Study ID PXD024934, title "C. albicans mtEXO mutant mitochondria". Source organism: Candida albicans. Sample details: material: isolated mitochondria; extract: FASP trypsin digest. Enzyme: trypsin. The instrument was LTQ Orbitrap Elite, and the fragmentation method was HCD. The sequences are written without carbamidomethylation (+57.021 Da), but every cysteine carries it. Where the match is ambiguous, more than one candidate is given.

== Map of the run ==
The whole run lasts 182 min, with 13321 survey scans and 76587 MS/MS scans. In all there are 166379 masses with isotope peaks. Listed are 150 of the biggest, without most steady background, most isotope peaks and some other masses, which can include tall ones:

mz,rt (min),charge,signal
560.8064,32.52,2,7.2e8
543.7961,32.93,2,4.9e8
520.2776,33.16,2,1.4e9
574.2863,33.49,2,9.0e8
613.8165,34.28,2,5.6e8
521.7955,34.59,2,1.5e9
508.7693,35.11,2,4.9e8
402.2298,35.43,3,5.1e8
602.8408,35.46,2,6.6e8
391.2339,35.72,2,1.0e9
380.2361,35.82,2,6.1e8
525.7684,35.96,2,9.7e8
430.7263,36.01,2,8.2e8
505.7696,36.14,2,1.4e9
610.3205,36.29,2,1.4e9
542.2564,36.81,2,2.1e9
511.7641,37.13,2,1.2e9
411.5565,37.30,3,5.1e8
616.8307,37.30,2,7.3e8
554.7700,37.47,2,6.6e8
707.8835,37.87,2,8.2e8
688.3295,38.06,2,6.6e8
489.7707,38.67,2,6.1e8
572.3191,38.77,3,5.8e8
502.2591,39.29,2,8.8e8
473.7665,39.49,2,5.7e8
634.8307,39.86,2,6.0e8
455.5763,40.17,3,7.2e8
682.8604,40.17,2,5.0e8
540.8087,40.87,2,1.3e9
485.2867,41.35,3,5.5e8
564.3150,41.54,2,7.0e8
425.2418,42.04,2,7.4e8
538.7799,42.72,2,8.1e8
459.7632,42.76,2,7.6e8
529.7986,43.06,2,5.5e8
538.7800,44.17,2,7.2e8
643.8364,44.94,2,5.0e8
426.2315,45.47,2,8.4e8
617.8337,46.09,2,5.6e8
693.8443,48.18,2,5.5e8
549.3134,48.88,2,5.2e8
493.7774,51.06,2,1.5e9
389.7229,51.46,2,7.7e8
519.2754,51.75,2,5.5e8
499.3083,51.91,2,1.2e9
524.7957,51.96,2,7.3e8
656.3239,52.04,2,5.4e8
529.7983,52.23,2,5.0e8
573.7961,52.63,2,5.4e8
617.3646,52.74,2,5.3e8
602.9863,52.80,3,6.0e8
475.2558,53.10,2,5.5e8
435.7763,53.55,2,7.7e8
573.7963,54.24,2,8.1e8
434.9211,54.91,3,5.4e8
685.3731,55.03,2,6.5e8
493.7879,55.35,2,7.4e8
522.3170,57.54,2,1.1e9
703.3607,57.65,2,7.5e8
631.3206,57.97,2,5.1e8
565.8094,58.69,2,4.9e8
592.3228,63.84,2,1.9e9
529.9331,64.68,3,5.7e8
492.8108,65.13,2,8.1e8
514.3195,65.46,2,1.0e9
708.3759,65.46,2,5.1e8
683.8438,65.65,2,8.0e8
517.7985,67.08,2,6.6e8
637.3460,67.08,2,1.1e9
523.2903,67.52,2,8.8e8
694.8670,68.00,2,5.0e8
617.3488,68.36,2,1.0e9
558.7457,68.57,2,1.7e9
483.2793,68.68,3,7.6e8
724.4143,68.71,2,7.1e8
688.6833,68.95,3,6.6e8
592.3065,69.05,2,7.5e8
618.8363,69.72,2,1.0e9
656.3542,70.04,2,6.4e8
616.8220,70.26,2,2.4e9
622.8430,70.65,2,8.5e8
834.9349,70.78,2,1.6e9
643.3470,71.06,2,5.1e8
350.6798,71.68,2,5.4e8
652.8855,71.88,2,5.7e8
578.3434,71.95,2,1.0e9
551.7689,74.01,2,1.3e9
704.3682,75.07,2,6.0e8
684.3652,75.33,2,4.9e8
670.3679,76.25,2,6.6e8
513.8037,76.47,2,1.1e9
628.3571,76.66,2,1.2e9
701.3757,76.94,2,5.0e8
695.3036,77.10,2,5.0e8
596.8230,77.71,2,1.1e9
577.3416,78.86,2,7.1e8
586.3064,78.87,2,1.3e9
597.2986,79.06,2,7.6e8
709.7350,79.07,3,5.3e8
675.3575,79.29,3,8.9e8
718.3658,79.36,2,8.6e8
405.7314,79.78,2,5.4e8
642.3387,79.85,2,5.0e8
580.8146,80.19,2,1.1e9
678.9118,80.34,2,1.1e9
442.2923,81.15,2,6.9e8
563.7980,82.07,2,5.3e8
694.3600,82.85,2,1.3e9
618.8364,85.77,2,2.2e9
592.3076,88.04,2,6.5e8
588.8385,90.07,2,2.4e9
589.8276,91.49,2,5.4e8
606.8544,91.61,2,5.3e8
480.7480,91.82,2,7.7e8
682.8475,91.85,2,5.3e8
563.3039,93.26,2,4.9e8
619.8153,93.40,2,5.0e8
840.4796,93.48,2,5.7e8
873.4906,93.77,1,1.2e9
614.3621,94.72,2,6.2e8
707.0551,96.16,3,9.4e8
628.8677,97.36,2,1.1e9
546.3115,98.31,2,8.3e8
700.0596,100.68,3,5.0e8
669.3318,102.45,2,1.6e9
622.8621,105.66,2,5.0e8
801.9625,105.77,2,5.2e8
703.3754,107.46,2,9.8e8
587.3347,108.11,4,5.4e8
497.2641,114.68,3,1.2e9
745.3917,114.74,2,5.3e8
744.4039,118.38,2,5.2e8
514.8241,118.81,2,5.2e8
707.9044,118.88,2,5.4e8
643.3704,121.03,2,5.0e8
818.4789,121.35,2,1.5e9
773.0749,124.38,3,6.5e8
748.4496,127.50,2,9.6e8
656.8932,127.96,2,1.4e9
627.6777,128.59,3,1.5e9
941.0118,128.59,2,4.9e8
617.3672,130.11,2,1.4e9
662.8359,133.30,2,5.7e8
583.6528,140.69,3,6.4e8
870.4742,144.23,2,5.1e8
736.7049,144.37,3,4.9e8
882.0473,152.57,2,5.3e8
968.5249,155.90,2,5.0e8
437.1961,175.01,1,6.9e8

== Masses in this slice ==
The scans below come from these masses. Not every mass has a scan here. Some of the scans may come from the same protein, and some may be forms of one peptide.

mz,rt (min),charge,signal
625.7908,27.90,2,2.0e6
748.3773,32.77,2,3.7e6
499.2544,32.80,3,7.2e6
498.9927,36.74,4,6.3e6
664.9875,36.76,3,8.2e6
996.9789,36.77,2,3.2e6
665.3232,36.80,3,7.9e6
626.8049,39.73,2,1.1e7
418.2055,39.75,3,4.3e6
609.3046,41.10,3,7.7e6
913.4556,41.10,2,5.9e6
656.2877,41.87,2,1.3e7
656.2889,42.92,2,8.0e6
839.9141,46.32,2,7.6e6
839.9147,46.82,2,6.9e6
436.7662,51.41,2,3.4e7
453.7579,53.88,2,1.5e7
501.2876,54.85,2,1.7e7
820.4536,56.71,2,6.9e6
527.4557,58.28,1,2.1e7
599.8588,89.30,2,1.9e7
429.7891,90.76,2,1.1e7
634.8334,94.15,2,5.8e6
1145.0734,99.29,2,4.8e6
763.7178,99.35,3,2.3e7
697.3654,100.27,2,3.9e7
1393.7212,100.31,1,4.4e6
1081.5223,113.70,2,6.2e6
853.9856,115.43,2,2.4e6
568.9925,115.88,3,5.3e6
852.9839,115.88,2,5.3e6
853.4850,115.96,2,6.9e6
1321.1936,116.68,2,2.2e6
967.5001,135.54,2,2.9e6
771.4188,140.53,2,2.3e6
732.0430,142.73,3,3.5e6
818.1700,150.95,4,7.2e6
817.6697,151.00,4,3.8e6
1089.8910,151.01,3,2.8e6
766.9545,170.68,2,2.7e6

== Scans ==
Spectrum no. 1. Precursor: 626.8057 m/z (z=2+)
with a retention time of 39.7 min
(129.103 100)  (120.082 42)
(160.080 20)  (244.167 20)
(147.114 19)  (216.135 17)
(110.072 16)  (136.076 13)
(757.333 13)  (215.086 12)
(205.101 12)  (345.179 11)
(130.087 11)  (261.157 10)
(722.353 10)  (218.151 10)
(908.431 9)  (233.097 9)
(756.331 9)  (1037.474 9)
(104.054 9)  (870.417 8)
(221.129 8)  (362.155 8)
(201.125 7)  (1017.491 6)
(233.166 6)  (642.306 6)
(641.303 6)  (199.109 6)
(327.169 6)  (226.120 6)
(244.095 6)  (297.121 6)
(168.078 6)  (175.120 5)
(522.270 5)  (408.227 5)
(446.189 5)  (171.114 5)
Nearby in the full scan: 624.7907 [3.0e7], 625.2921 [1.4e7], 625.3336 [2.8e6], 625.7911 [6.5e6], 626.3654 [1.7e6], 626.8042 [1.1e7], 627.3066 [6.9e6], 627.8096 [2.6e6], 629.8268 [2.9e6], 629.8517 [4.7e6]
Fragment ions: 120.082 -> imm. F, 129.103 -> y1-H2O, 130.087 -> y1-NH3, 147.114 -> y1, 199.109 -> b2-NH3, 216.135 -> b2, 261.157 -> y2, 327.169 -> b3-H2O, 345.179 -> b3, 408.227 -> y3, 522.270 -> y4, 722.353 -> y6, 908.431 -> y7, 1037.474 -> y8
Best match: SKEWAENFNK
How sure: 0.99
Source protein: arginine--tRNA ligase (CAALFM_C101530CA, A0A1D8PCI5)

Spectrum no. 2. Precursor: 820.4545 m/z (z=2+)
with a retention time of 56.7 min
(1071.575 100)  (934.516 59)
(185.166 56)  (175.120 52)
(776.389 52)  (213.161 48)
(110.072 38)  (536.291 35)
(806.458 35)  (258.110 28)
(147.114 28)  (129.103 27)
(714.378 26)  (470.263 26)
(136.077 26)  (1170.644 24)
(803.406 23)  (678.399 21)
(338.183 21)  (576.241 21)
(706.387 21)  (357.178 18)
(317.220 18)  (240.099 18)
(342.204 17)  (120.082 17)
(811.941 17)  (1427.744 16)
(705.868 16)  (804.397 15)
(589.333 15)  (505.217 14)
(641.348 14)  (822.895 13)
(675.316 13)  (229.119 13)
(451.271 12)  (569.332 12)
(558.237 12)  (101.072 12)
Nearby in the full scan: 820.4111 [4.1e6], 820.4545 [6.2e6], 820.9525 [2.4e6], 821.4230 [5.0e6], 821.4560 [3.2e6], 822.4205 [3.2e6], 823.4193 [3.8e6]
Fragment ions: 101.072 -> imm. Q, 110.072 -> imm. H, 136.077 -> imm. Y, 175.120 -> y1, 185.166 -> a2, 213.161 -> b2, 229.119 -> internal-VE, 240.099 -> internal-EQ-H2O, 258.110 -> internal-EQ, 338.183 -> y2, 342.204 -> b3, 357.178 -> internal-VEQ, 451.271 -> y3, 470.263 -> b4, 536.291 -> y8(2+), 569.332 -> b5, 641.348 -> y10-NH3(2+), 678.399 -> y5, 705.868 -> y11-NH3(2+), 706.387 -> b6, 714.378 -> y11(2+), 806.458 -> y6, 811.941 -> parent-NH3(2+), 934.516 -> y7, 1071.575 -> y8, 1170.644 -> y9, 1427.744 -> y11
Best match: LVEQVHQQNLIYR
How sure: 0.99
Source protein: non-specific serine/threonine protein kinase (FOB64_001027, A0A8H6C344)

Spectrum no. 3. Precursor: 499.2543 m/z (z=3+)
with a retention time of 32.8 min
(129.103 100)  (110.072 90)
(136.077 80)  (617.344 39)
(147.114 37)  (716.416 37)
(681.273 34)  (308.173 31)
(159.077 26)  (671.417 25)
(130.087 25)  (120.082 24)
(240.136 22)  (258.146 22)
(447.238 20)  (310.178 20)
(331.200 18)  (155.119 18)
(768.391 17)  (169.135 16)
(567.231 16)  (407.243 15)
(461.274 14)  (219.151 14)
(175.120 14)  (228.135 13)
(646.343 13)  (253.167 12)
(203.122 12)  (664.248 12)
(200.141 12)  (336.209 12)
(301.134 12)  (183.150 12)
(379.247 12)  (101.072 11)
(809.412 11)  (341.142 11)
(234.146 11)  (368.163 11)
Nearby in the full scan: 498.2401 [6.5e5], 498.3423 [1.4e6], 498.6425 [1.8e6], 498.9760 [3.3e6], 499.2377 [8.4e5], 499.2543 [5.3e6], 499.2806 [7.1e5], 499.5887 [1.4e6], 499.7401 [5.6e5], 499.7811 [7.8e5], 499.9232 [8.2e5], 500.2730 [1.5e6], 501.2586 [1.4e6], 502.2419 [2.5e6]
Fragment ions: 110.072 -> imm. H, 129.103 -> y1-H2O, 130.087 -> y1-NH3, 136.077 -> imm. Y, 147.114 -> y1, 301.134 -> internal-HY, 308.173 -> internal-GLH, 310.178 -> y2, 341.142 -> b6(2+), 407.243 -> internal-VGLH, 447.238 -> y3, 567.231 -> b5, 617.344 -> y5, 664.248 -> b6-NH3, 681.273 -> b6, 716.416 -> y6
Best match: NSHNNNVVGLHYK
How sure: 0.99
Source protein: non-specific serine/threonine protein kinase (FOB64_001027, A0A8H6C344)

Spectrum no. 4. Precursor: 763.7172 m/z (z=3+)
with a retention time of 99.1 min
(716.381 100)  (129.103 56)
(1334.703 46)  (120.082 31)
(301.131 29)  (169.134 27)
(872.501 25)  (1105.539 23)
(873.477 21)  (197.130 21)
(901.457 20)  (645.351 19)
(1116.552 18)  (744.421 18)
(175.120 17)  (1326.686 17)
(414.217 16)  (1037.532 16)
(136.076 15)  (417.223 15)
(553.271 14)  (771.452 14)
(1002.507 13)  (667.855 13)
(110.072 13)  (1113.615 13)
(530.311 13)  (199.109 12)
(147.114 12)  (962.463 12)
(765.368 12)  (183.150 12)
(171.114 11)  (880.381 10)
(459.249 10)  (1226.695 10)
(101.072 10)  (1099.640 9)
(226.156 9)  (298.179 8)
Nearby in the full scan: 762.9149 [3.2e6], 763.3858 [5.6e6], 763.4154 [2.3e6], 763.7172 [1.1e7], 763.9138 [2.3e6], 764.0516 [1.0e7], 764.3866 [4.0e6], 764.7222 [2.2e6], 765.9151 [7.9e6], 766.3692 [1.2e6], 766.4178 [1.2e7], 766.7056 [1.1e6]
Fragment ions: 110.072 -> imm. H, 120.082 -> imm. F, 171.114 -> a2, 175.120 -> y1, 199.109 -> b2, 298.179 -> b3, 459.249 -> y3, 645.351 -> y5, 744.421 -> y6, 962.463 -> b10, 1002.507 -> y8, 1116.552 -> y9, 1326.686 -> y11
Best match: TPVSFSGTNAPLNEEVSVHFR with an M+1 precursor
How sure: 0.90
Source protein: Probable circularly permuted 1,3-beta-glucanase PGA52 (PGA52, Q59L72)

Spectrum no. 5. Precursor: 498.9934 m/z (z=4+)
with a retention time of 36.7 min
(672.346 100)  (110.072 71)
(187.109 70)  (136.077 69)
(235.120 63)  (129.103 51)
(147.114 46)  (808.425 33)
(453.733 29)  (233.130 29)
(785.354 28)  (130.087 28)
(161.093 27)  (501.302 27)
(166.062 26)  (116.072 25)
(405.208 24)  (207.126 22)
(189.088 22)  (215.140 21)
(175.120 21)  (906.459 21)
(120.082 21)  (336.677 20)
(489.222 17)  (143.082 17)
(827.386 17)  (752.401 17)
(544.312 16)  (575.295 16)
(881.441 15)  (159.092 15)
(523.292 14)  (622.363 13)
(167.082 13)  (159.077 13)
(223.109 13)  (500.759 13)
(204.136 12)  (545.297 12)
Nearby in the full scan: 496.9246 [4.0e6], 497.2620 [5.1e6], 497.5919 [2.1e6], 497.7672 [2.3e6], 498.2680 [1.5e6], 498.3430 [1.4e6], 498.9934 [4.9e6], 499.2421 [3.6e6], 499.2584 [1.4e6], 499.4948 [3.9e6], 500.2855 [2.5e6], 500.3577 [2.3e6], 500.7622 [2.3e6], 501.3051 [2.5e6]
Fragment ions: 110.072 -> imm. H, 136.077 -> imm. Y, 175.120 -> y1, 336.677 -> y6(2+), 405.208 -> y7(2+), 453.733 -> y8(2+), 575.295 -> y5, 672.346 -> y6, 827.386 -> b8, 906.459 -> y8
Best match: ANLHGYGNPYPHPSQGQR
How sure: 0.90
Source protein: non-specific serine/threonine protein kinase (FOB64_001027, A0A8H6C344)

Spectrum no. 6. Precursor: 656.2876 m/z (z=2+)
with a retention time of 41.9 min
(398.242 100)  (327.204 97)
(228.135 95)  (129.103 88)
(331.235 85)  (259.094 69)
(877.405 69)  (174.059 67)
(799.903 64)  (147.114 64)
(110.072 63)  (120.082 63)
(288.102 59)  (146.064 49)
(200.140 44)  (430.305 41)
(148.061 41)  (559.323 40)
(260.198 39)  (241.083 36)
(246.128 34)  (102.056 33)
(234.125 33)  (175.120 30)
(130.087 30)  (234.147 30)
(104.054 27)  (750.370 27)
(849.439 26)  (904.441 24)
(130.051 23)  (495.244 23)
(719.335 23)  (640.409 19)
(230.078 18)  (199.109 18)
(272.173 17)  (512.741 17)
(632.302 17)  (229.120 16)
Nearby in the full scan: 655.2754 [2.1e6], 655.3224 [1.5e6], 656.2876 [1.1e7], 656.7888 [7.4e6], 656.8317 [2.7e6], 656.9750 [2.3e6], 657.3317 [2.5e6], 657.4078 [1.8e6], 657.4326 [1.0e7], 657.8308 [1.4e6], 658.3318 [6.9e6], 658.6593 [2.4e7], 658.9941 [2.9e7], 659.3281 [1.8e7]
Fragment ions: 104.054 -> imm. M, 110.072 -> imm. H, 120.082 -> imm. F, 129.103 -> y1-H2O, 130.087 -> y1-NH3, 146.064 -> a1, 147.114 -> y1, 174.059 -> b1, 234.147 -> y2, 288.102 -> b2, 495.244 -> y5, 512.741 -> y10(2+), 632.302 -> y6, 719.335 -> y7, 877.405 -> y9
Best match: (+42.01)-MNFGTSHSSSSK
How sure: 0.99
Source protein: non-specific serine/threonine protein kinase (FOB64_001027, A0A8H6C344)

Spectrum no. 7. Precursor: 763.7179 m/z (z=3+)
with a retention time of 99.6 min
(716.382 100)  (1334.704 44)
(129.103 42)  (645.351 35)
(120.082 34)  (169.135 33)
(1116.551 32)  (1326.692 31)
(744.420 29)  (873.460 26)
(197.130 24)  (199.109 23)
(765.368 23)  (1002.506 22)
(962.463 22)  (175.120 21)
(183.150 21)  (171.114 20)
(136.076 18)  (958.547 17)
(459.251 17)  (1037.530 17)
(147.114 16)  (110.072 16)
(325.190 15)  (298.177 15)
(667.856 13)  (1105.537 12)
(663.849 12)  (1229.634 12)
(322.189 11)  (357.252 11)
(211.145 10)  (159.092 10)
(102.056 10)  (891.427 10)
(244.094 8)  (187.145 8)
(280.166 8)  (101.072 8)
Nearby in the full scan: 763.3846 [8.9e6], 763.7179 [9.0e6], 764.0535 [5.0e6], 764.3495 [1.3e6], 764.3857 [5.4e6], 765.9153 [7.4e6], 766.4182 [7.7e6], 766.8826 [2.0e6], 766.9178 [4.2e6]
Fragment ions: 102.056 -> imm. E, 110.072 -> imm. H, 120.082 -> imm. F, 169.135 -> internal-PV-CO, 171.114 -> a2, 175.120 -> y1, 183.150 -> internal-PL-CO, 197.130 -> internal-PV, 199.109 -> b2, 211.145 -> internal-PL, 244.094 -> internal-NE, 280.166 -> b3-H2O, 298.177 -> b3, 322.189 -> y2, 325.190 -> internal-PLN, 459.251 -> y3, 645.351 -> y5, 663.849 -> y11(2+), 744.420 -> y6, 873.460 -> y7, 891.427 -> b9, 962.463 -> b10, 1002.506 -> y8, 1116.551 -> y9, 1229.634 -> y10, 1326.692 -> y11
Best match: TPVSFSGTNAPLNEEVSVHFR with an M+1 precursor
How sure: 0.90
Source protein: Probable circularly permuted 1,3-beta-glucanase PGA52 (PGA52, Q59L72)

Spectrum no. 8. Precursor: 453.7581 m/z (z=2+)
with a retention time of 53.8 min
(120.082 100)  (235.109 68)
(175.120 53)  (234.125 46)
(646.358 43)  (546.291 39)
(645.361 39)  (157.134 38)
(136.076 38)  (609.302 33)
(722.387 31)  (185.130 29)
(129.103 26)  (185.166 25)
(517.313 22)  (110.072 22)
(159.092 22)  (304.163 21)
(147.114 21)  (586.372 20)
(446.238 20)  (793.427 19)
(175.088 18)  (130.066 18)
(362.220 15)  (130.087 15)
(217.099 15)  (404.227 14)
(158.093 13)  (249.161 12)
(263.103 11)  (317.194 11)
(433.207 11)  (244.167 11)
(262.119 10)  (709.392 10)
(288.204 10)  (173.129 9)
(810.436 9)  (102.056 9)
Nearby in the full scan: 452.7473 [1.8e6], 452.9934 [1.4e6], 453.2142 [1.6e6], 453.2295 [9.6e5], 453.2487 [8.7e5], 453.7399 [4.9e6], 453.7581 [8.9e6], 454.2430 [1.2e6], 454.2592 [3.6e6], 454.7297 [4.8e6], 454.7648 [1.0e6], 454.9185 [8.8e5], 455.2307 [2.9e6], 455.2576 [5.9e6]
Fragment ions: 102.056 -> imm. E, 136.076 -> imm. Y, 157.134 -> a2, 158.093 -> y1-NH3, 175.120 -> y1, 185.130 -> b2, 317.194 -> y3, 446.238 -> y4, 609.302 -> y5, 722.387 -> y6, 793.427 -> y7
Best match: LALYEAAR
How sure: 0.99
Source protein: arginine--tRNA ligase (CAALFM_C101530CA, A0A1D8PCI5)

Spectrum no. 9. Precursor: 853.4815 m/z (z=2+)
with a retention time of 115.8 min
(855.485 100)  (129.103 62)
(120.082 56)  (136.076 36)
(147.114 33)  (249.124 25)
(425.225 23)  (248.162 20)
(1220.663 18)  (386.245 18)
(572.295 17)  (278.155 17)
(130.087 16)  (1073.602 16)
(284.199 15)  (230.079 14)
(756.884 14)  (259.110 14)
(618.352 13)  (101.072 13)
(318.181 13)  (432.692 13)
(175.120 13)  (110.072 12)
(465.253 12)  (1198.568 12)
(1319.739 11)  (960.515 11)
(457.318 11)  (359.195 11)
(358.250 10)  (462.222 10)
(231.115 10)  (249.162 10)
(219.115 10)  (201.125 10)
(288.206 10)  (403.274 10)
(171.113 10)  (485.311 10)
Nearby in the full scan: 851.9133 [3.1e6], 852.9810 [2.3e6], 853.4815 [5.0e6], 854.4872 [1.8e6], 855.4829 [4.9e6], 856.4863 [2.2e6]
Fragment ions: 101.072 -> imm. Q, 120.082 -> imm. F, 129.103 -> y1-H2O, 130.087 -> y1-NH3, 147.114 -> y1, 248.162 -> y2, 358.250 -> a4, 359.195 -> y3-H2O, 386.245 -> b4, 457.318 -> a5, 485.311 -> b5, 618.352 -> y5, 960.515 -> y8, 1073.602 -> y9, 1220.663 -> y10, 1319.739 -> y11
Best match: KGTVVFLDNILQETK with an M+1 precursor
How sure: 0.99
Source protein: arginine--tRNA ligase (CAALFM_C101530CA, A0A1D8PCI5)

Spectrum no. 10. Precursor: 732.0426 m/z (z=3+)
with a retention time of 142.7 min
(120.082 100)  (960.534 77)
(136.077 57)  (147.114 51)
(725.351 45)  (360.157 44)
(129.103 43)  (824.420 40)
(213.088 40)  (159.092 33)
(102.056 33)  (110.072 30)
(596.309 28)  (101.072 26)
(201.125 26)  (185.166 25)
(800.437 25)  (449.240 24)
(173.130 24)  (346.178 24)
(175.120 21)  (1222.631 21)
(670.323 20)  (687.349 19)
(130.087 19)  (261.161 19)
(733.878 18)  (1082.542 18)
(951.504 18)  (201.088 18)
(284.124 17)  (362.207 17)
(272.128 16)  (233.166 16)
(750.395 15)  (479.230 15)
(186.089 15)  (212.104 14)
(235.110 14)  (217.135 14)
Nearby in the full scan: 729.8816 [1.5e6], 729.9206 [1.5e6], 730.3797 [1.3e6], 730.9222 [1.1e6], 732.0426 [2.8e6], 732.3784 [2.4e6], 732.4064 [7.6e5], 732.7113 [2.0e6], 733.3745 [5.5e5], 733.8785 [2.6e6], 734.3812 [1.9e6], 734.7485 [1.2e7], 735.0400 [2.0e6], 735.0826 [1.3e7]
Fragment ions: nothing assigned
Best match: unknown

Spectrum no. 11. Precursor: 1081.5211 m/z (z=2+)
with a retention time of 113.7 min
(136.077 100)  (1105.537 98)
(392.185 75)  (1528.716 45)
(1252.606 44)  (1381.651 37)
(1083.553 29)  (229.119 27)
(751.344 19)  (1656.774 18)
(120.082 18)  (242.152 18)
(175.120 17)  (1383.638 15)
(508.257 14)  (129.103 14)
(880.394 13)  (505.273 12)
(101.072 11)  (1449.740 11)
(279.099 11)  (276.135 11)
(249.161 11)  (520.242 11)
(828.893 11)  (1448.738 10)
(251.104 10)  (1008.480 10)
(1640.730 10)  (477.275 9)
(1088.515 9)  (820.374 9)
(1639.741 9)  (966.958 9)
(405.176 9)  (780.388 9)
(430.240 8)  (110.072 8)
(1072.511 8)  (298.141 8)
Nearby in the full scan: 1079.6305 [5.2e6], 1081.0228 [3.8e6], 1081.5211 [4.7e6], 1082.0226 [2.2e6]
Fragment ions: 101.072 -> imm. Q, 120.082 -> imm. F, 136.077 -> imm. Y, 175.120 -> y1, 229.119 -> b2, 242.152 -> internal-LQ, 251.104 -> internal-DY-CO, 276.135 -> internal-QF, 279.099 -> internal-DY, 392.185 -> b3, 405.176 -> internal-QFE, 477.275 -> a4, 505.273 -> b4, 508.257 -> y4, 520.242 -> internal-DYLQ, 751.344 -> y6, 780.388 -> b6, 820.374 -> y13-NH3(2+), 828.893 -> y13(2+), 880.394 -> y7, 966.958 -> y15(2+), 1008.480 -> y8, 1072.511 -> parent-NH3(2+), 1088.515 -> y9-NH3, 1105.537 -> y9, 1252.606 -> y10, 1381.651 -> y11, 1528.716 -> y12, 1639.741 -> y13-NH3, 1656.774 -> y13
Best match: IDYLQFEFPKENEMTTR with an M+1 precursor
How sure: 0.99
Source protein: Large ribosomal subunit protein mL60 (CAALFM_C201740CA, Q5ALU1)

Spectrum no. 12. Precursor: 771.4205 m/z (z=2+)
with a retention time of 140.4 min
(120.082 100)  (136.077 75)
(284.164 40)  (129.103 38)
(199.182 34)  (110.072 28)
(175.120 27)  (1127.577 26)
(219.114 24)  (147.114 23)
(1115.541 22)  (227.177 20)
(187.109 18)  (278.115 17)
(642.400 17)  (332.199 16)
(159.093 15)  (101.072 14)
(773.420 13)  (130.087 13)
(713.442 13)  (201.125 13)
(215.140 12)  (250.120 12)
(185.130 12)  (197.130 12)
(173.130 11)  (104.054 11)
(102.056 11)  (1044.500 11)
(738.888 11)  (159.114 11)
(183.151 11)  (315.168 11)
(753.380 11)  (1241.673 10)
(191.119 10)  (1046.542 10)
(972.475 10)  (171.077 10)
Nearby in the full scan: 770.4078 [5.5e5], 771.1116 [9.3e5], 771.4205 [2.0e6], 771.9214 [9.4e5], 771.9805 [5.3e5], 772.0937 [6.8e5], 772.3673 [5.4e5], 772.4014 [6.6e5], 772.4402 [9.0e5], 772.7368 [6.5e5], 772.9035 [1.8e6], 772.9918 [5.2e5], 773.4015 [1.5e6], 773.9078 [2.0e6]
Fragment ions: 102.056 -> imm. E, 120.082 -> imm. F, 129.103 -> y1-H2O, 130.087 -> y1-NH3, 136.077 -> imm. Y, 147.114 -> y1, 171.077 -> b2-H2O, 284.164 -> b3-H2O, 315.168 -> internal-ISN, 753.380 -> y6, 1127.577 -> y10
Best match: STIIGGFISNLYEK
How sure: 0.60
Source protein: arginine--tRNA ligase (CAALFM_C101530CA, A0A1D8PCI5), if the peptide is right

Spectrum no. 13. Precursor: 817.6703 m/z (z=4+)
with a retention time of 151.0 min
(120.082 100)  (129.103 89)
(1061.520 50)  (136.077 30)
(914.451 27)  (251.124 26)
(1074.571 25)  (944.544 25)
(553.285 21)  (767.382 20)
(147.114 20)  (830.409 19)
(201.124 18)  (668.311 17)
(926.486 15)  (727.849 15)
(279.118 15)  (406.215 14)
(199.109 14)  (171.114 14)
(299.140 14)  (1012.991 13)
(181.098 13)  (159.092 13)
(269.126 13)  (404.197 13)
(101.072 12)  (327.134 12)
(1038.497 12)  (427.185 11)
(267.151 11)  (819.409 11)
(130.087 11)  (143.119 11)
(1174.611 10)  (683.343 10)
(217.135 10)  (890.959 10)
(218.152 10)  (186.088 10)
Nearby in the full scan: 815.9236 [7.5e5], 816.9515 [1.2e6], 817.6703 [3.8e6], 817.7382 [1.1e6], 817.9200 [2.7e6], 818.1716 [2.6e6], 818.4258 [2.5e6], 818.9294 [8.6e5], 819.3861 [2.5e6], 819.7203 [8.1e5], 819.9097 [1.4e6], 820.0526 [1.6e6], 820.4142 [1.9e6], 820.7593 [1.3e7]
Fragment ions: 101.072 -> imm. Q, 120.082 -> imm. F, 129.103 -> y1-H2O, 130.087 -> y1-NH3, 143.119 -> internal-IG-CO, 147.114 -> y1, 171.114 -> internal-IG, 181.098 -> internal-TP-H2O, 186.088 -> internal-AN, 199.109 -> internal-TP, 201.124 -> a2, 218.152 -> y2, 327.134 -> internal-PDN, 406.215 -> y4, 553.285 -> y5, 668.311 -> y6, 683.343 -> b6, 767.382 -> y7, 830.409 -> b7, 890.959 -> b16(2+), 914.451 -> y8, 926.486 -> b17(2+), 1061.520 -> y9, 1174.611 -> y10
Best match: DIKPDNFLIGKPDTPEANQIFFVDFGMAK
How sure: 0.90
Source protein: non-specific serine/threonine protein kinase (FOB64_001027, A0A8H6C344)

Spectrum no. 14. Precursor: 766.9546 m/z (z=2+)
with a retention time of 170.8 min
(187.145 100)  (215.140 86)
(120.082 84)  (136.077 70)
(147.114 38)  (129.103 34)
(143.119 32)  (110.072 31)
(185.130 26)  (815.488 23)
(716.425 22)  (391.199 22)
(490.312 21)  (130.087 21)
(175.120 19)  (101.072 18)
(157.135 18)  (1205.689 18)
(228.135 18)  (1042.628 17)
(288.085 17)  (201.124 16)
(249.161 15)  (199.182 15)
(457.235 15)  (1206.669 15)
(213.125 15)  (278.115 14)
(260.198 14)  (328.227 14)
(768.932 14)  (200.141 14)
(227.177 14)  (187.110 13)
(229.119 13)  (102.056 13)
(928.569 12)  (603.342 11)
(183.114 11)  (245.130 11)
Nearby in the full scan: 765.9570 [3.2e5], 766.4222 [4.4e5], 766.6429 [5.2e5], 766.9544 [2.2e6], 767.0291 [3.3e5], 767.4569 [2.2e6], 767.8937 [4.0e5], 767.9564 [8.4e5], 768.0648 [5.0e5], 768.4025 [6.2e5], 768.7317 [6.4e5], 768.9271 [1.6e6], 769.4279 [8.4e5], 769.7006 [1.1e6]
Fragment ions: 102.056 -> imm. E, 129.103 -> y1-H2O, 130.087 -> y1-NH3, 136.077 -> imm. Y, 147.114 -> y1, 187.145 -> a2, 199.182 -> internal-LL-CO, 200.141 -> internal-NL-CO, 215.140 -> b2, 227.177 -> internal-LL, 228.135 -> internal-NL, 260.198 -> y2, 278.115 -> internal-YN, 328.227 -> b3, 391.199 -> internal-LYN, 457.235 -> internal-VIED, 603.342 -> y5, 716.425 -> y6, 815.488 -> y7, 928.569 -> y8, 1042.628 -> y9, 1205.689 -> y10
Best match: TLLYNLVIEDVLK
How sure: 0.99
Source protein: arginine--tRNA ligase (CAALFM_C101530CA, A0A1D8PCI5)

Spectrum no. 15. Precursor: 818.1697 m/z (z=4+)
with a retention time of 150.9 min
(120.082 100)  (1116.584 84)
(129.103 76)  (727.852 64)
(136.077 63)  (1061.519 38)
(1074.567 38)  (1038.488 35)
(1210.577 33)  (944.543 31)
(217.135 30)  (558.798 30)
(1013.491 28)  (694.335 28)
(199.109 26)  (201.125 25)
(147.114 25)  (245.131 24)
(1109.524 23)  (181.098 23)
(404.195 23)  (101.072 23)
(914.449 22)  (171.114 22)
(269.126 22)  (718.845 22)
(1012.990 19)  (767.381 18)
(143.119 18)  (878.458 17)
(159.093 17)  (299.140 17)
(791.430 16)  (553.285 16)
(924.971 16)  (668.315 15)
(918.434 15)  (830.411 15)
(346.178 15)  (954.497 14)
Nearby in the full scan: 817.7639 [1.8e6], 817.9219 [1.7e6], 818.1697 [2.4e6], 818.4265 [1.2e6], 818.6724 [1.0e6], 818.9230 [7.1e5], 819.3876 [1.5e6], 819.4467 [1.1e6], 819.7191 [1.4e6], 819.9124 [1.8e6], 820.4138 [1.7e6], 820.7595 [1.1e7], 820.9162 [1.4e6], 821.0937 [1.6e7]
Fragment ions: 101.072 -> imm. Q, 120.082 -> imm. F, 129.103 -> y1-H2O, 147.114 -> y1, 201.125 -> a2, 553.285 -> y5, 668.315 -> y6, 767.381 -> y7, 830.411 -> b7, 914.449 -> y8, 1061.519 -> y9
Best match: DIKPDNFLIGKPDTPEANQIFFVDFGMAK with an M+2 precursor
How sure: 0.80
Also possible: DIKPDNFLIGKPDTPEAN(+0.98)QIFFVDFGMAK with an M+1 precursor (0.10)
A deamidated peptide is hard to tell from a heavier isotope of the unmodified one.
Source protein: non-specific serine/threonine protein kinase (FOB64_001027, A0A8H6C344)

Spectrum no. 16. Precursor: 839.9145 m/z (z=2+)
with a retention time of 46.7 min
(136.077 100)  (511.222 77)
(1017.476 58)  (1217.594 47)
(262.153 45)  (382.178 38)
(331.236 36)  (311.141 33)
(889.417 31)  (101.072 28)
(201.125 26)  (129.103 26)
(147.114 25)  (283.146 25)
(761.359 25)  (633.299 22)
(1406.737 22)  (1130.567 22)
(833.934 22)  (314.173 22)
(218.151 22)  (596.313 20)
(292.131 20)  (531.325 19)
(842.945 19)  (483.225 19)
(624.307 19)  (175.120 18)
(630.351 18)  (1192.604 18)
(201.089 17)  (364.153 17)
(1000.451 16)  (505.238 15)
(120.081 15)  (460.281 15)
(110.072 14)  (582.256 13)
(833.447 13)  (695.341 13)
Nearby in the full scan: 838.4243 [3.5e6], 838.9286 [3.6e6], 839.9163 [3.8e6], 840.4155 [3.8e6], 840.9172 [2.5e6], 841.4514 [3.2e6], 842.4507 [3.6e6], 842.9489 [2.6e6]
Fragment ions: 101.072 -> imm. Q, 136.077 -> imm. Y, 175.120 -> y1, 262.153 -> y2, 505.238 -> y4, 633.299 -> y5, 761.359 -> y6, 889.417 -> y7, 1000.451 -> y8-NH3, 1017.476 -> y8, 1130.567 -> y9, 1217.594 -> y10
Best match: LGYQSIQQQQQDSR
How sure: 0.99
Source protein: non-specific serine/threonine protein kinase (FOB64_001027, A0A8H6C344)

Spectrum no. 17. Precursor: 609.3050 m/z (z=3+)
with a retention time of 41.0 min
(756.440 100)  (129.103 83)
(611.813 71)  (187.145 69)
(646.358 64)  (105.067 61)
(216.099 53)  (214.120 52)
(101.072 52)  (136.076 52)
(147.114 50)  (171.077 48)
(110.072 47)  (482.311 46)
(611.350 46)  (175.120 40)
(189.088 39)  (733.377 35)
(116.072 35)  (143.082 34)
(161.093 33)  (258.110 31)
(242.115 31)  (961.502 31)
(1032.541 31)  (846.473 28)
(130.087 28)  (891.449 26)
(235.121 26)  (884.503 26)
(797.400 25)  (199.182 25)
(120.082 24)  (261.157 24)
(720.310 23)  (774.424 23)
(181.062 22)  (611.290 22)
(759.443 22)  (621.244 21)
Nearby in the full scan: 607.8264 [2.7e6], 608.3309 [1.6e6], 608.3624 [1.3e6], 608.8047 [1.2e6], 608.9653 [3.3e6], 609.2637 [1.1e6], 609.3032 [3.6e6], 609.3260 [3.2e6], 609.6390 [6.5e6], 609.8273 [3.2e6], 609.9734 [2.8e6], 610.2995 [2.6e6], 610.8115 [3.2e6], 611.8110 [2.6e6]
Fragment ions: 101.072 -> imm. Q, 110.072 -> imm. H, 136.076 -> imm. Y, 175.120 -> y1, 216.099 -> b2, 733.377 -> y13-NH3(2+), 756.440 -> y7, 797.400 -> y14-NH3(2+), 884.503 -> y8
Best match: SQQYNSPHQPLLGNSR
How sure: 0.90
Source protein: non-specific serine/threonine protein kinase (FOB64_001027, A0A8H6C344)

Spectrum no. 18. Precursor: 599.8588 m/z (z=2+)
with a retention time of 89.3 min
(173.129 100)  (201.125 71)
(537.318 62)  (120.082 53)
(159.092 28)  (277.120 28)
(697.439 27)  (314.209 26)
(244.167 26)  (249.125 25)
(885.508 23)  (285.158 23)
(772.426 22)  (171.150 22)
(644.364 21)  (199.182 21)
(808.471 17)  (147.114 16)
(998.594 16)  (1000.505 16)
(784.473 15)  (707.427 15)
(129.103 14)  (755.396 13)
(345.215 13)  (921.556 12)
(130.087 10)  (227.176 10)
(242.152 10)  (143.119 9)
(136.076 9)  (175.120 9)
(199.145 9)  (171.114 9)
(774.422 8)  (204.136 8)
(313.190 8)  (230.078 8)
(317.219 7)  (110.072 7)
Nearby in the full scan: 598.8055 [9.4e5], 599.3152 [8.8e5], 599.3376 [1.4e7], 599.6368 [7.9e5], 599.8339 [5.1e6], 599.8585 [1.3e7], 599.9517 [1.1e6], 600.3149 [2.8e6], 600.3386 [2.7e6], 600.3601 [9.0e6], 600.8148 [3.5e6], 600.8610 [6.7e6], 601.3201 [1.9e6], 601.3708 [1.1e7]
Fragment ions: 129.103 -> y1-H2O, 130.087 -> y1-NH3, 147.114 -> y1, 173.129 -> a2, 199.182 -> internal-II-CO, 201.125 -> b2, 227.176 -> internal-II, 242.152 -> internal-IQ, 244.167 -> y2, 313.190 -> internal-IQA, 314.209 -> b3, 345.215 -> y3, 644.364 -> y6, 755.396 -> y7-NH3, 772.426 -> y7, 885.508 -> y8, 998.594 -> y9
Best match: SIIIQALDTPK
How sure: 0.99
Source protein: arginine--tRNA ligase (CAALFM_C101530CA, A0A1D8PCI5)

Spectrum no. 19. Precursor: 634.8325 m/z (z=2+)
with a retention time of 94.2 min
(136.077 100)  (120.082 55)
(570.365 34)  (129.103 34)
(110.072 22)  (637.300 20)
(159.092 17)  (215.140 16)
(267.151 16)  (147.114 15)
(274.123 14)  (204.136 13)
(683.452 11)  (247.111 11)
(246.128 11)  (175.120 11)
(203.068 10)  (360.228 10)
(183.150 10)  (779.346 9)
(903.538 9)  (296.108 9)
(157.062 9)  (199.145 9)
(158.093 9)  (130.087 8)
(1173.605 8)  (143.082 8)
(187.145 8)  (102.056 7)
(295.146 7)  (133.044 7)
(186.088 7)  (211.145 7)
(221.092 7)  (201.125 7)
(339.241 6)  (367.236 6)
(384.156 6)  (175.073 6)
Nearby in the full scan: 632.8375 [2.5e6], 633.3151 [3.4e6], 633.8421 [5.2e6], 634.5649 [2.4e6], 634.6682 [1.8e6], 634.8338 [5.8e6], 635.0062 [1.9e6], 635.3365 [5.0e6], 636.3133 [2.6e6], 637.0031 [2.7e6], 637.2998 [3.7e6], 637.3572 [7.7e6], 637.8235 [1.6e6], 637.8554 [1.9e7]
Fragment ions: 129.103 -> y1-H2O, 130.087 -> y1-NH3, 136.077 -> imm. Y, 147.114 -> y1, 175.073 -> a2, 203.068 -> b2, 204.136 -> y2, 360.228 -> y4, 367.236 -> internal-PLGV, 384.156 -> internal-YGY, 570.365 -> y6, 683.452 -> y7, 903.538 -> y9
Best match: SDYGYLPLGVGK
How sure: 0.99
Source protein: arginine--tRNA ligase (CAALFM_C101530CA, A0A1D8PCI5)

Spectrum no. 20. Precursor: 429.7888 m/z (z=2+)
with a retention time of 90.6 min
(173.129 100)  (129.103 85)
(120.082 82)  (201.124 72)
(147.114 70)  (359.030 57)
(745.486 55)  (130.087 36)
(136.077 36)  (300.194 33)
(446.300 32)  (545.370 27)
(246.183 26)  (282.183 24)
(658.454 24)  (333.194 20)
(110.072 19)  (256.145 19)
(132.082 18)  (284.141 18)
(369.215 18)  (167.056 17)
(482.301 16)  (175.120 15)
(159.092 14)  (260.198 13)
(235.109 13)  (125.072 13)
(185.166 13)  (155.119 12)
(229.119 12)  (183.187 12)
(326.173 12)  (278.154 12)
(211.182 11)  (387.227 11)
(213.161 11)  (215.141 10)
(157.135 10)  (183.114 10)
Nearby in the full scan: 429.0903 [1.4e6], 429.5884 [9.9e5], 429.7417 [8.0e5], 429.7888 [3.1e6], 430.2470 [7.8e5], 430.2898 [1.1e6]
Fragment ions: 129.103 -> y1-H2O, 130.087 -> y1-NH3, 147.114 -> y1, 173.129 -> a2, 183.114 -> b2-H2O, 185.166 -> internal-IV-CO, 201.124 -> b2, 213.161 -> internal-IV, 215.141 -> y4-NH3(2+), 246.183 -> y2, 282.183 -> internal-SIV-H2O, 300.194 -> internal-SIV, 387.227 -> internal-SIVS, 446.300 -> y4, 482.301 -> b5-H2O, 545.370 -> y5, 658.454 -> y6, 745.486 -> y7
Best match: ISIVSLVK
How sure: 0.99
Source protein: Mitochondrial thiamine pyrophosphate carrier 1 (CAALFM_C700380WA, A0A1D8PQK1)

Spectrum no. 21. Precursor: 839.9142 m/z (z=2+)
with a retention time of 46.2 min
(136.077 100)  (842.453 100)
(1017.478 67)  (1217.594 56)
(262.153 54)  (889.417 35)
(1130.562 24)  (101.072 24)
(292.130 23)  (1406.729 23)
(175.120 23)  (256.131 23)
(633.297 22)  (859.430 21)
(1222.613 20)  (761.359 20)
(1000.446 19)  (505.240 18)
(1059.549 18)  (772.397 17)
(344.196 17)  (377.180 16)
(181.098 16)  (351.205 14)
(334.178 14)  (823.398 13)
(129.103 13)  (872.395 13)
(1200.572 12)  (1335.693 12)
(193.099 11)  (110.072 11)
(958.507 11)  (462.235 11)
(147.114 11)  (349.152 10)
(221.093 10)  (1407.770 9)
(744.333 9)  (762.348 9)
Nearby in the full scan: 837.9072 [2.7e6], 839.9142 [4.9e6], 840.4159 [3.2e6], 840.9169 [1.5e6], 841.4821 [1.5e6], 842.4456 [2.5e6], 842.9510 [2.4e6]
Same precursor as scan 16. Shared peaks include scan 16's y2, y4, y5, y6, y7, y8, y9 and y10.
Fragment ions: 101.072 -> imm. Q, 136.077 -> imm. Y, 175.120 -> y1, 193.099 -> internal-GY-CO, 221.093 -> internal-GY, 262.153 -> y2, 292.130 -> internal-YQ, 334.178 -> b3, 349.152 -> internal-GYQ, 377.180 -> y3, 462.235 -> b4, 505.240 -> y4, 633.297 -> y5, 744.333 -> y6-NH3, 761.359 -> y6, 772.397 -> b7-H2O, 872.395 -> y7-NH3, 889.417 -> y7, 1000.446 -> y8-NH3, 1017.478 -> y8, 1130.562 -> y9, 1200.572 -> y10-NH3, 1217.594 -> y10
Best match: LGYQSIQQQQQDSR
How sure: 0.99
Source protein: non-specific serine/threonine protein kinase (FOB64_001027, A0A8H6C344)

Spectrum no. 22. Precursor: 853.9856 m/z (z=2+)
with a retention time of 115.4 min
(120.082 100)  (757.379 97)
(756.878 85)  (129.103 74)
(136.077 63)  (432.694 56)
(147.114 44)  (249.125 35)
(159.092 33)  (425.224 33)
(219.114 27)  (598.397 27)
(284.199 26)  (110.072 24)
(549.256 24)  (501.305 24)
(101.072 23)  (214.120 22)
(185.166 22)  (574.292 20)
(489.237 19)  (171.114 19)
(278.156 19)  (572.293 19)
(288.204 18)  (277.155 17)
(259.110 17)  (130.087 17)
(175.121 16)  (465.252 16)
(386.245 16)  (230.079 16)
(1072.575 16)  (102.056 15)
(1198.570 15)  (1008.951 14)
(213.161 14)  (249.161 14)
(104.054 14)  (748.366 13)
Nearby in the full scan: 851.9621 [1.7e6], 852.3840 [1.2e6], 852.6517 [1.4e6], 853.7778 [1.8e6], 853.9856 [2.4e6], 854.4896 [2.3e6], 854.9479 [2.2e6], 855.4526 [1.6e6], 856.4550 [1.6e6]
Fragment ions: 101.072 -> imm. Q, 102.056 -> imm. E, 120.082 -> imm. F, 129.103 -> y1-H2O, 130.087 -> y1-NH3, 147.114 -> y1, 386.245 -> b4
Best match: KGTVVFLDNILQETK with an M+2 precursor
How sure: 0.45
Source protein: arginine--tRNA ligase (CAALFM_C101530CA, A0A1D8PCI5), if the peptide is right

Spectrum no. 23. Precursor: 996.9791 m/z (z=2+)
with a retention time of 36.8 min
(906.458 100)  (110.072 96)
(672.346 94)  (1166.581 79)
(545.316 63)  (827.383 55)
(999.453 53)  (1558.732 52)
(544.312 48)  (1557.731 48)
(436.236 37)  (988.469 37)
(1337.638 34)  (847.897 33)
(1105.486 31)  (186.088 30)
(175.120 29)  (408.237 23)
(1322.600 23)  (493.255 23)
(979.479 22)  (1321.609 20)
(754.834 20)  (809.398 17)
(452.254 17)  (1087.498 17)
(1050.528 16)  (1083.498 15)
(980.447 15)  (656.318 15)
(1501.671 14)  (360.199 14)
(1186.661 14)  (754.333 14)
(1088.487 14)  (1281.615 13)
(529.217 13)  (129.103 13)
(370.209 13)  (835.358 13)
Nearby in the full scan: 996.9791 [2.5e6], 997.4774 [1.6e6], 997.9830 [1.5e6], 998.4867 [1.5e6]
Same neutral mass as scan 5, at another charge and at about the same time. The peaks in common include that scan's b8, y1, y6 and y8.
Fragment ions: 110.072 -> imm. H, 175.120 -> y1, 186.088 -> b2, 360.199 -> y3, 408.237 -> a4, 436.236 -> b4, 493.255 -> b5, 656.318 -> b6, 672.346 -> y6, 809.398 -> y7, 827.383 -> b8, 847.897 -> y15(2+), 906.458 -> y8, 988.469 -> parent-NH3(2+), 1087.498 -> b10, 1166.581 -> y10, 1321.609 -> b12, 1337.638 -> y12, 1557.731 -> y14, 1558.732 -> y14 iso1
Best match: ANLHGYGNPYPHPSQGQR
How sure: 0.99
Source protein: non-specific serine/threonine protein kinase (FOB64_001027, A0A8H6C344)

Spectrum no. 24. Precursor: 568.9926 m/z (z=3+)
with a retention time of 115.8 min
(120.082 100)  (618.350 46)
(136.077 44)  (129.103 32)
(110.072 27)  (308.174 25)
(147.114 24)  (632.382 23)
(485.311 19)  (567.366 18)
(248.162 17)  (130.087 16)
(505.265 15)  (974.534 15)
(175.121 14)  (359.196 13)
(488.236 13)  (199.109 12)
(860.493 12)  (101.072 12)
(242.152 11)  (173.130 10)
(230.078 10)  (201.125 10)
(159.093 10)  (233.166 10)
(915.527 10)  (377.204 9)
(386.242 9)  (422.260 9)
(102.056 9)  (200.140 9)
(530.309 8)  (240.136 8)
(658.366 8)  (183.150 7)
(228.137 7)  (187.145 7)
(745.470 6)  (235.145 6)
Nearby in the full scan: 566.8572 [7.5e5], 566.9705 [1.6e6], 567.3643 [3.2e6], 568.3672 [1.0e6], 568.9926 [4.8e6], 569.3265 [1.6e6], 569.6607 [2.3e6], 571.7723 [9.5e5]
Fragment ions: 101.072 -> imm. Q, 102.056 -> imm. E, 120.082 -> imm. F, 129.103 -> y1-H2O, 130.087 -> y1-NH3, 147.114 -> y1, 173.130 -> internal-TV-CO, 200.140 -> internal-NI-CO, 201.125 -> internal-TV, 228.137 -> internal-NI, 230.078 -> internal-DN, 242.152 -> internal-LQ, 248.162 -> y2, 359.196 -> y3-H2O, 377.204 -> y3, 386.242 -> b4, 485.311 -> b5, 488.236 -> y4-NH3, 505.265 -> y4, 618.350 -> y5, 632.382 -> b6, 745.470 -> b7, 860.493 -> b8, 974.534 -> b9
Best match: KGTVVFLDNILQETK
How sure: 0.99
Source protein: arginine--tRNA ligase (CAALFM_C101530CA, A0A1D8PCI5)

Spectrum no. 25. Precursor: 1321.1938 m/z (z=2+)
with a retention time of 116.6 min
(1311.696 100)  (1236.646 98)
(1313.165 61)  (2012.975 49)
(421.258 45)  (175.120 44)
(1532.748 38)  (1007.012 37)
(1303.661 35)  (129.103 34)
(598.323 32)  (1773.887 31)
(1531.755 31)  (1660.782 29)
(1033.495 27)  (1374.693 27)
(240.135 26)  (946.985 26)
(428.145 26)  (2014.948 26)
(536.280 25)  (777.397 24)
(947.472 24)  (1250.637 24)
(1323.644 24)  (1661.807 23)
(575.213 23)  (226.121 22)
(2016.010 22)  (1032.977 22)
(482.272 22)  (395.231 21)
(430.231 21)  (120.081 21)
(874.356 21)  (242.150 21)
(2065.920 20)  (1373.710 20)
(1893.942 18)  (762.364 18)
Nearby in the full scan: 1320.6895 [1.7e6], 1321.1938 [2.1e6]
Fragment ions: 120.081 -> imm. F, 175.120 -> y1, 240.135 -> internal-PAA, 242.150 -> b2, 395.231 -> b4-NH3, 421.258 -> y3, 536.280 -> y4, 1007.012 -> y18(2+), 1236.646 -> y10, 1373.710 -> y11, 1531.755 -> y13, 1532.748 -> y13 iso1, 1660.782 -> y14, 1773.887 -> y15
Best match: QLGLSQPAAIEGTHPQYNVVDVFR with an M+2 precursor
How sure: 0.90
Source protein: arginine--tRNA ligase (CAALFM_C101530CA, A0A1D8PCI5)

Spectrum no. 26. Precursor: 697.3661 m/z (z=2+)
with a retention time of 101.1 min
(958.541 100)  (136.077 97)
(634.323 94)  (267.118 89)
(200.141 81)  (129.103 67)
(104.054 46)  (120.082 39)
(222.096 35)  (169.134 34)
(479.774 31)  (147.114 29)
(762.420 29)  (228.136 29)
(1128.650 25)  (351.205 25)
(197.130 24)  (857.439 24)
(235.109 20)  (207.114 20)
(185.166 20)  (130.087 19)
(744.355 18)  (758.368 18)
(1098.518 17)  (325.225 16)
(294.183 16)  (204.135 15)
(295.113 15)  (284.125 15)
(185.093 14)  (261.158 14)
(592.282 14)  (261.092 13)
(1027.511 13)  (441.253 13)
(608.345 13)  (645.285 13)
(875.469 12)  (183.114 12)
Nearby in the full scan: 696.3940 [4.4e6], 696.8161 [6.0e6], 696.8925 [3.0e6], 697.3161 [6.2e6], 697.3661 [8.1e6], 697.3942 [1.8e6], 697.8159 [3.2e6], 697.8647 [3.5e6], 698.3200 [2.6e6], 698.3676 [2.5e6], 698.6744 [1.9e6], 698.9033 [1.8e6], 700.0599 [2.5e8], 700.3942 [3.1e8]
Fragment ions: 104.054 -> imm. M, 129.103 -> y1-H2O, 130.087 -> y1-NH3, 136.077 -> imm. Y, 147.114 -> y1, 200.141 -> a2, 228.136 -> b2, 261.158 -> y2, 592.282 -> y5, 875.469 -> y8
Best match: NIYQGLIAMENK
How sure: 0.90
Source protein: Large ribosomal subunit protein mL60 (CAALFM_C201740CA, Q5ALU1)

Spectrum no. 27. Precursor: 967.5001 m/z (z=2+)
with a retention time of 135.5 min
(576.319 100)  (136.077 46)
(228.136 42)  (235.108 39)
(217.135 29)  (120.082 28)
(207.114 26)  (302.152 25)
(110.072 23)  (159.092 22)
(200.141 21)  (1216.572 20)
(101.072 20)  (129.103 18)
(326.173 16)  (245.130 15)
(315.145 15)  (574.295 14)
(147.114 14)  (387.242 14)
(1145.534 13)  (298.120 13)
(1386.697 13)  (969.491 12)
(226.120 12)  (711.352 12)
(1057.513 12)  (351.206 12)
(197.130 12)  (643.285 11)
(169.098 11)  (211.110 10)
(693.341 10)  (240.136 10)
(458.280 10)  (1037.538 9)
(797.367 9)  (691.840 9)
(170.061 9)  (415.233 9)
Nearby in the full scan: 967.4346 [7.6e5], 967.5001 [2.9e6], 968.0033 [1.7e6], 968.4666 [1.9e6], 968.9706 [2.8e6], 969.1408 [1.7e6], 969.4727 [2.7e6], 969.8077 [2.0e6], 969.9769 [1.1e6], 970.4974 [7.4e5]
Fragment ions: 101.072 -> imm. Q, 120.082 -> imm. F, 129.103 -> y1-H2O, 147.114 -> y1, 159.092 -> imm. W, 200.141 -> a2, 211.110 -> b2-NH3, 228.136 -> b2, 351.206 -> y3, 576.319 -> y5, 1037.538 -> y9
Best match: VQWQQNLNSFIPQGFK
How sure: 0.90
Source protein: Mitochondrial thiamine pyrophosphate carrier 1 (CAALFM_C700380WA, A0A1D8PQK1)

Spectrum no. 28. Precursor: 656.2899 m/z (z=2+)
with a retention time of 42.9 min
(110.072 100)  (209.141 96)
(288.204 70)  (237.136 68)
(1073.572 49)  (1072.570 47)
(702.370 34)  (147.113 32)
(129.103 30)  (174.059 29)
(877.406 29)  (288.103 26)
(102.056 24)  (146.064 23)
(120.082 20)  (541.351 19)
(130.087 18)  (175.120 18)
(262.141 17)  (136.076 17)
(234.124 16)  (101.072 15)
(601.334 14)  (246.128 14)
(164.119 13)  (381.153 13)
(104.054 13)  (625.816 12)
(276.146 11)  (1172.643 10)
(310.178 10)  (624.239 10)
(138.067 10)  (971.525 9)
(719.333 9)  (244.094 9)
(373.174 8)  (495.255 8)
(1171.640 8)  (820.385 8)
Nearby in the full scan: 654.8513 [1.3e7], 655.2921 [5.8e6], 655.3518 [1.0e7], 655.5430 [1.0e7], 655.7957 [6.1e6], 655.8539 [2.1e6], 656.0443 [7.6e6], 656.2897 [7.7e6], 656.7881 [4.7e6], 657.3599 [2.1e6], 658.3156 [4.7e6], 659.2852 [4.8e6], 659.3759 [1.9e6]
Same precursor as scan 6. The peaks in common include that scan's b1, b2, y1, y7 and y9.
Fragment ions: 104.054 -> imm. M, 110.072 -> imm. H, 120.082 -> imm. F, 129.103 -> y1-H2O, 130.087 -> y1-NH3, 146.064 -> a1, 147.113 -> y1, 174.059 -> b1, 288.103 -> b2, 719.333 -> y7, 820.385 -> y8, 877.406 -> y9
Best match: (+42.01)-MNFGTSHSSSSK
How sure: 0.99
Source protein: non-specific serine/threonine protein kinase (FOB64_001027, A0A8H6C344)
Further peaks fit a co-eluting peptide: HVTGAIEPTDIR, charge 2, m/z 654.85; its peaks: 175.120 -> y1, 237.136 -> b2, 288.204 -> y2, 601.334 -> y5, 971.525 -> y9, 1072.570 -> y10, 1171.640 -> y11

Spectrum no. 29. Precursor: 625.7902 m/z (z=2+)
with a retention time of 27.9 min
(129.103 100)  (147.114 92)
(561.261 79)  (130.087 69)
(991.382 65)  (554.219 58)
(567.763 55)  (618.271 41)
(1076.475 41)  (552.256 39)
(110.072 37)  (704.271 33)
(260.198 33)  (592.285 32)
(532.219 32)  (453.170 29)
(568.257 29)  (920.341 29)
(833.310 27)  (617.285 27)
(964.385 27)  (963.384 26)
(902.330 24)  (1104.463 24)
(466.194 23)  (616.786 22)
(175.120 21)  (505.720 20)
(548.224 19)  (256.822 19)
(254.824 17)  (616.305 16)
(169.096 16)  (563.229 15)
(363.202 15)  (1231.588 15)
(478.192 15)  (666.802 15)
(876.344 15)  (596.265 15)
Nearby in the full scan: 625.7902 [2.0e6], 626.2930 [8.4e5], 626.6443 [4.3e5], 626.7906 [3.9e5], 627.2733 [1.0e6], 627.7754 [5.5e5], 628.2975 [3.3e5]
Fragment ions: 129.103 -> y1-H2O, 130.087 -> y1-NH3, 147.114 -> y1, 260.198 -> y2, 532.219 -> b4, 616.786 -> parent-H2O(2+), 617.285 -> parent-H2O(2+) iso1, 704.271 -> b6, 833.310 -> b7, 902.330 -> b8-H2O, 920.341 -> b8, 963.384 -> a9, 964.385 -> a9 iso1, 991.382 -> b9, 1076.475 -> a10, 1104.463 -> b10
Best match: RMEDGDESALK
How sure: 0.99
Source protein: arginine--tRNA ligase (CAALFM_C101530CA, A0A1D8PCI5)

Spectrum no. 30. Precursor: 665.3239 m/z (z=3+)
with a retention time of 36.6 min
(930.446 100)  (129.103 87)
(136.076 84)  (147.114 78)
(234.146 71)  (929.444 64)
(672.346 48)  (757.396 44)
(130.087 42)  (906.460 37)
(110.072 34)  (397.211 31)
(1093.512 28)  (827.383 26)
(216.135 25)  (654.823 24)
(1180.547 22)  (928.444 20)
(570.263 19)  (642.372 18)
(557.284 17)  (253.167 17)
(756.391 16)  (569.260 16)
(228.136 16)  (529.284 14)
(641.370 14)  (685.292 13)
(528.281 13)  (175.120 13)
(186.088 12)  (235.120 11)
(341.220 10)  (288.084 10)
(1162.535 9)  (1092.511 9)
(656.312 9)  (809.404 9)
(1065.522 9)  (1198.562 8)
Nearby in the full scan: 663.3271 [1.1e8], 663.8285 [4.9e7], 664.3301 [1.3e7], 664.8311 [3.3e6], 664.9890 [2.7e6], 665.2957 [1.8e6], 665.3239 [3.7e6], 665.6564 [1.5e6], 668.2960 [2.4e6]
Fragment ions: 110.072 -> imm. H, 136.076 -> imm. Y, 175.120 -> y1, 186.088 -> b2, 557.284 -> y5-H2O, 656.312 -> b6, 672.346 -> y6, 809.404 -> y7, 827.383 -> b8, 906.460 -> y8
Best match: ANLHGYGNPYPHPSQGQR with an M+1 precursor
How sure: 0.90
Source protein: non-specific serine/threonine protein kinase (FOB64_001027, A0A8H6C344)

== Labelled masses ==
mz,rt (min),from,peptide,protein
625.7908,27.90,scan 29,RMEDGDESALK,arginine--tRNA ligase (A0A1D8PCI5)
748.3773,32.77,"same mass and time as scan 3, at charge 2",NSHNNNVVGLHYK,non-specific serine/threonine protein kinase (A0A8H6C344)
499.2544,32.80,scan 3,NSHNNNVVGLHYK,non-specific serine/threonine protein kinase (A0A8H6C344)
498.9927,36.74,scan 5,ANLHGYGNPYPHPSQGQR,non-specific serine/threonine protein kinase (A0A8H6C344)
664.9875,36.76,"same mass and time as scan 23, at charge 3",ANLHGYGNPYPHPSQGQR,non-specific serine/threonine protein kinase (A0A8H6C344)
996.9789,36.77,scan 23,ANLHGYGNPYPHPSQGQR,non-specific serine/threonine protein kinase (A0A8H6C344)
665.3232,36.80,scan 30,ANLHGYGNPYPHPSQGQR with an M+1 precursor,non-specific serine/threonine protein kinase (A0A8H6C344)
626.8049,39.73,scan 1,SKEWAENFNK,arginine--tRNA ligase (A0A1D8PCI5)
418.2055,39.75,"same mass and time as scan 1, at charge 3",SKEWAENFNK,arginine--tRNA ligase (A0A1D8PCI5)
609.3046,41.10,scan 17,SQQYNSPHQPLLGNSR,non-specific serine/threonine protein kinase (A0A8H6C344)
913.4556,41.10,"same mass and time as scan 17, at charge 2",SQQYNSPHQPLLGNSR,non-specific serine/threonine protein kinase (A0A8H6C344)
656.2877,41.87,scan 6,(+42.01)-MNFGTSHSSSSK,non-specific serine/threonine protein kinase (A0A8H6C344)
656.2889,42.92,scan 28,(+42.01)-MNFGTSHSSSSK,non-specific serine/threonine protein kinase (A0A8H6C344)
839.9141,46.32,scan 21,LGYQSIQQQQQDSR,non-specific serine/threonine protein kinase (A0A8H6C344)
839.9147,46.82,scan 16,LGYQSIQQQQQDSR,non-specific serine/threonine protein kinase (A0A8H6C344)
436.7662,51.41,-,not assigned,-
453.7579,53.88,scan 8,LALYEAAR,arginine--tRNA ligase (A0A1D8PCI5)
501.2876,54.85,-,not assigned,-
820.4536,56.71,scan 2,LVEQVHQQNLIYR,non-specific serine/threonine protein kinase (A0A8H6C344)
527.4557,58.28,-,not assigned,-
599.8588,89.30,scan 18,SIIIQALDTPK,arginine--tRNA ligase (A0A1D8PCI5)
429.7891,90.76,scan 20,ISIVSLVK,Mitochondrial thiamine pyrophosphate carrier 1 (A0A1D8PQK1)
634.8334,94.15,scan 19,SDYGYLPLGVGK,arginine--tRNA ligase (A0A1D8PCI5)
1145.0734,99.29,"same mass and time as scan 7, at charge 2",TPVSFSGTNAPLNEEVSVHFR with an M+1 precursor,PGA52
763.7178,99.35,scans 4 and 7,TPVSFSGTNAPLNEEVSVHFR with an M+1 precursor,PGA52
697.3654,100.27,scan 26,NIYQGLIAMENK,Large ribosomal subunit protein mL60 (Q5ALU1)
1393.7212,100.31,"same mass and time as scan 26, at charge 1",NIYQGLIAMENK,Large ribosomal subunit protein mL60 (Q5ALU1)
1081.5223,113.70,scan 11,IDYLQFEFPKENEMTTR with an M+1 precursor,Large ribosomal subunit protein mL60 (Q5ALU1)
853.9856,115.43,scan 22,KGTVVFLDNILQETK with an M+2 precursor (only a guess),"arginine--tRNA ligase (A0A1D8PCI5), if the peptide is right"
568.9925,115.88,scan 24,KGTVVFLDNILQETK,arginine--tRNA ligase (A0A1D8PCI5)
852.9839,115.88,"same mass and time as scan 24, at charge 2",KGTVVFLDNILQETK,arginine--tRNA ligase (A0A1D8PCI5)
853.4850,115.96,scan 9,KGTVVFLDNILQETK with an M+1 precursor,arginine--tRNA ligase (A0A1D8PCI5)
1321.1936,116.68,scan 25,QLGLSQPAAIEGTHPQYNVVDVFR with an M+2 precursor,arginine--tRNA ligase (A0A1D8PCI5)
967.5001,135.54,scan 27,VQWQQNLNSFIPQGFK,Mitochondrial thiamine pyrophosphate carrier 1 (A0A1D8PQK1)
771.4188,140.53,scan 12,STIIGGFISNLYEK (uncertain),"arginine--tRNA ligase (A0A1D8PCI5), if the peptide is right"
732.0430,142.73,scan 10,not assigned,-
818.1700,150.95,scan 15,DIKPDNFLIGKPDTPEANQIFFVDFGMAK with an M+2 precursor (uncertain),non-specific serine/threonine protein kinase (A0A8H6C344)
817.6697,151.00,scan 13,DIKPDNFLIGKPDTPEANQIFFVDFGMAK,non-specific serine/threonine protein kinase (A0A8H6C344)
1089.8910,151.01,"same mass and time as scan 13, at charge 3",DIKPDNFLIGKPDTPEANQIFFVDFGMAK,non-specific serine/threonine protein kinase (A0A8H6C344)
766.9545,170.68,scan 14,TLLYNLVIEDVLK,arginine--tRNA ligase (A0A1D8PCI5)

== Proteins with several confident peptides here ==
- Scans 1, 8, 9, 14, 18, 19, 24, 25 and 29: 8 peptides of arginine--tRNA ligase (CAALFM_C101530CA, A0A1D8PCI5). These scans cover residues 12-35, 51-61, 86-95, 116-128, 131-142, 270-280, 428-442 and 597-604 of its 622 residues. Scans 12 and 22 may belong here too.
- Scans 2, 3, 5, 6, 13, 15, 16, 17, 21, 23, 28 and 30: 7 peptides of non-specific serine/threonine protein kinase (FOB64_001027, A0A8H6C344). These scans cover residues 1-25, 130-171, 324-341, 360-375 and 390-403 of its 462 residues.
- Scans 11 and 26: 2 peptides of Large ribosomal subunit protein mL60 (CAALFM_C201740CA, Q5ALU1). These scans cover residues 40-51 and 62-78 of its 113 residues.
- Scans 20 and 27: 2 peptides of Mitochondrial thiamine pyrophosphate carrier 1 (CAALFM_C700380WA, A0A1D8PQK1). These scans cover residues 171-186 and 219-226 of its 272 residues.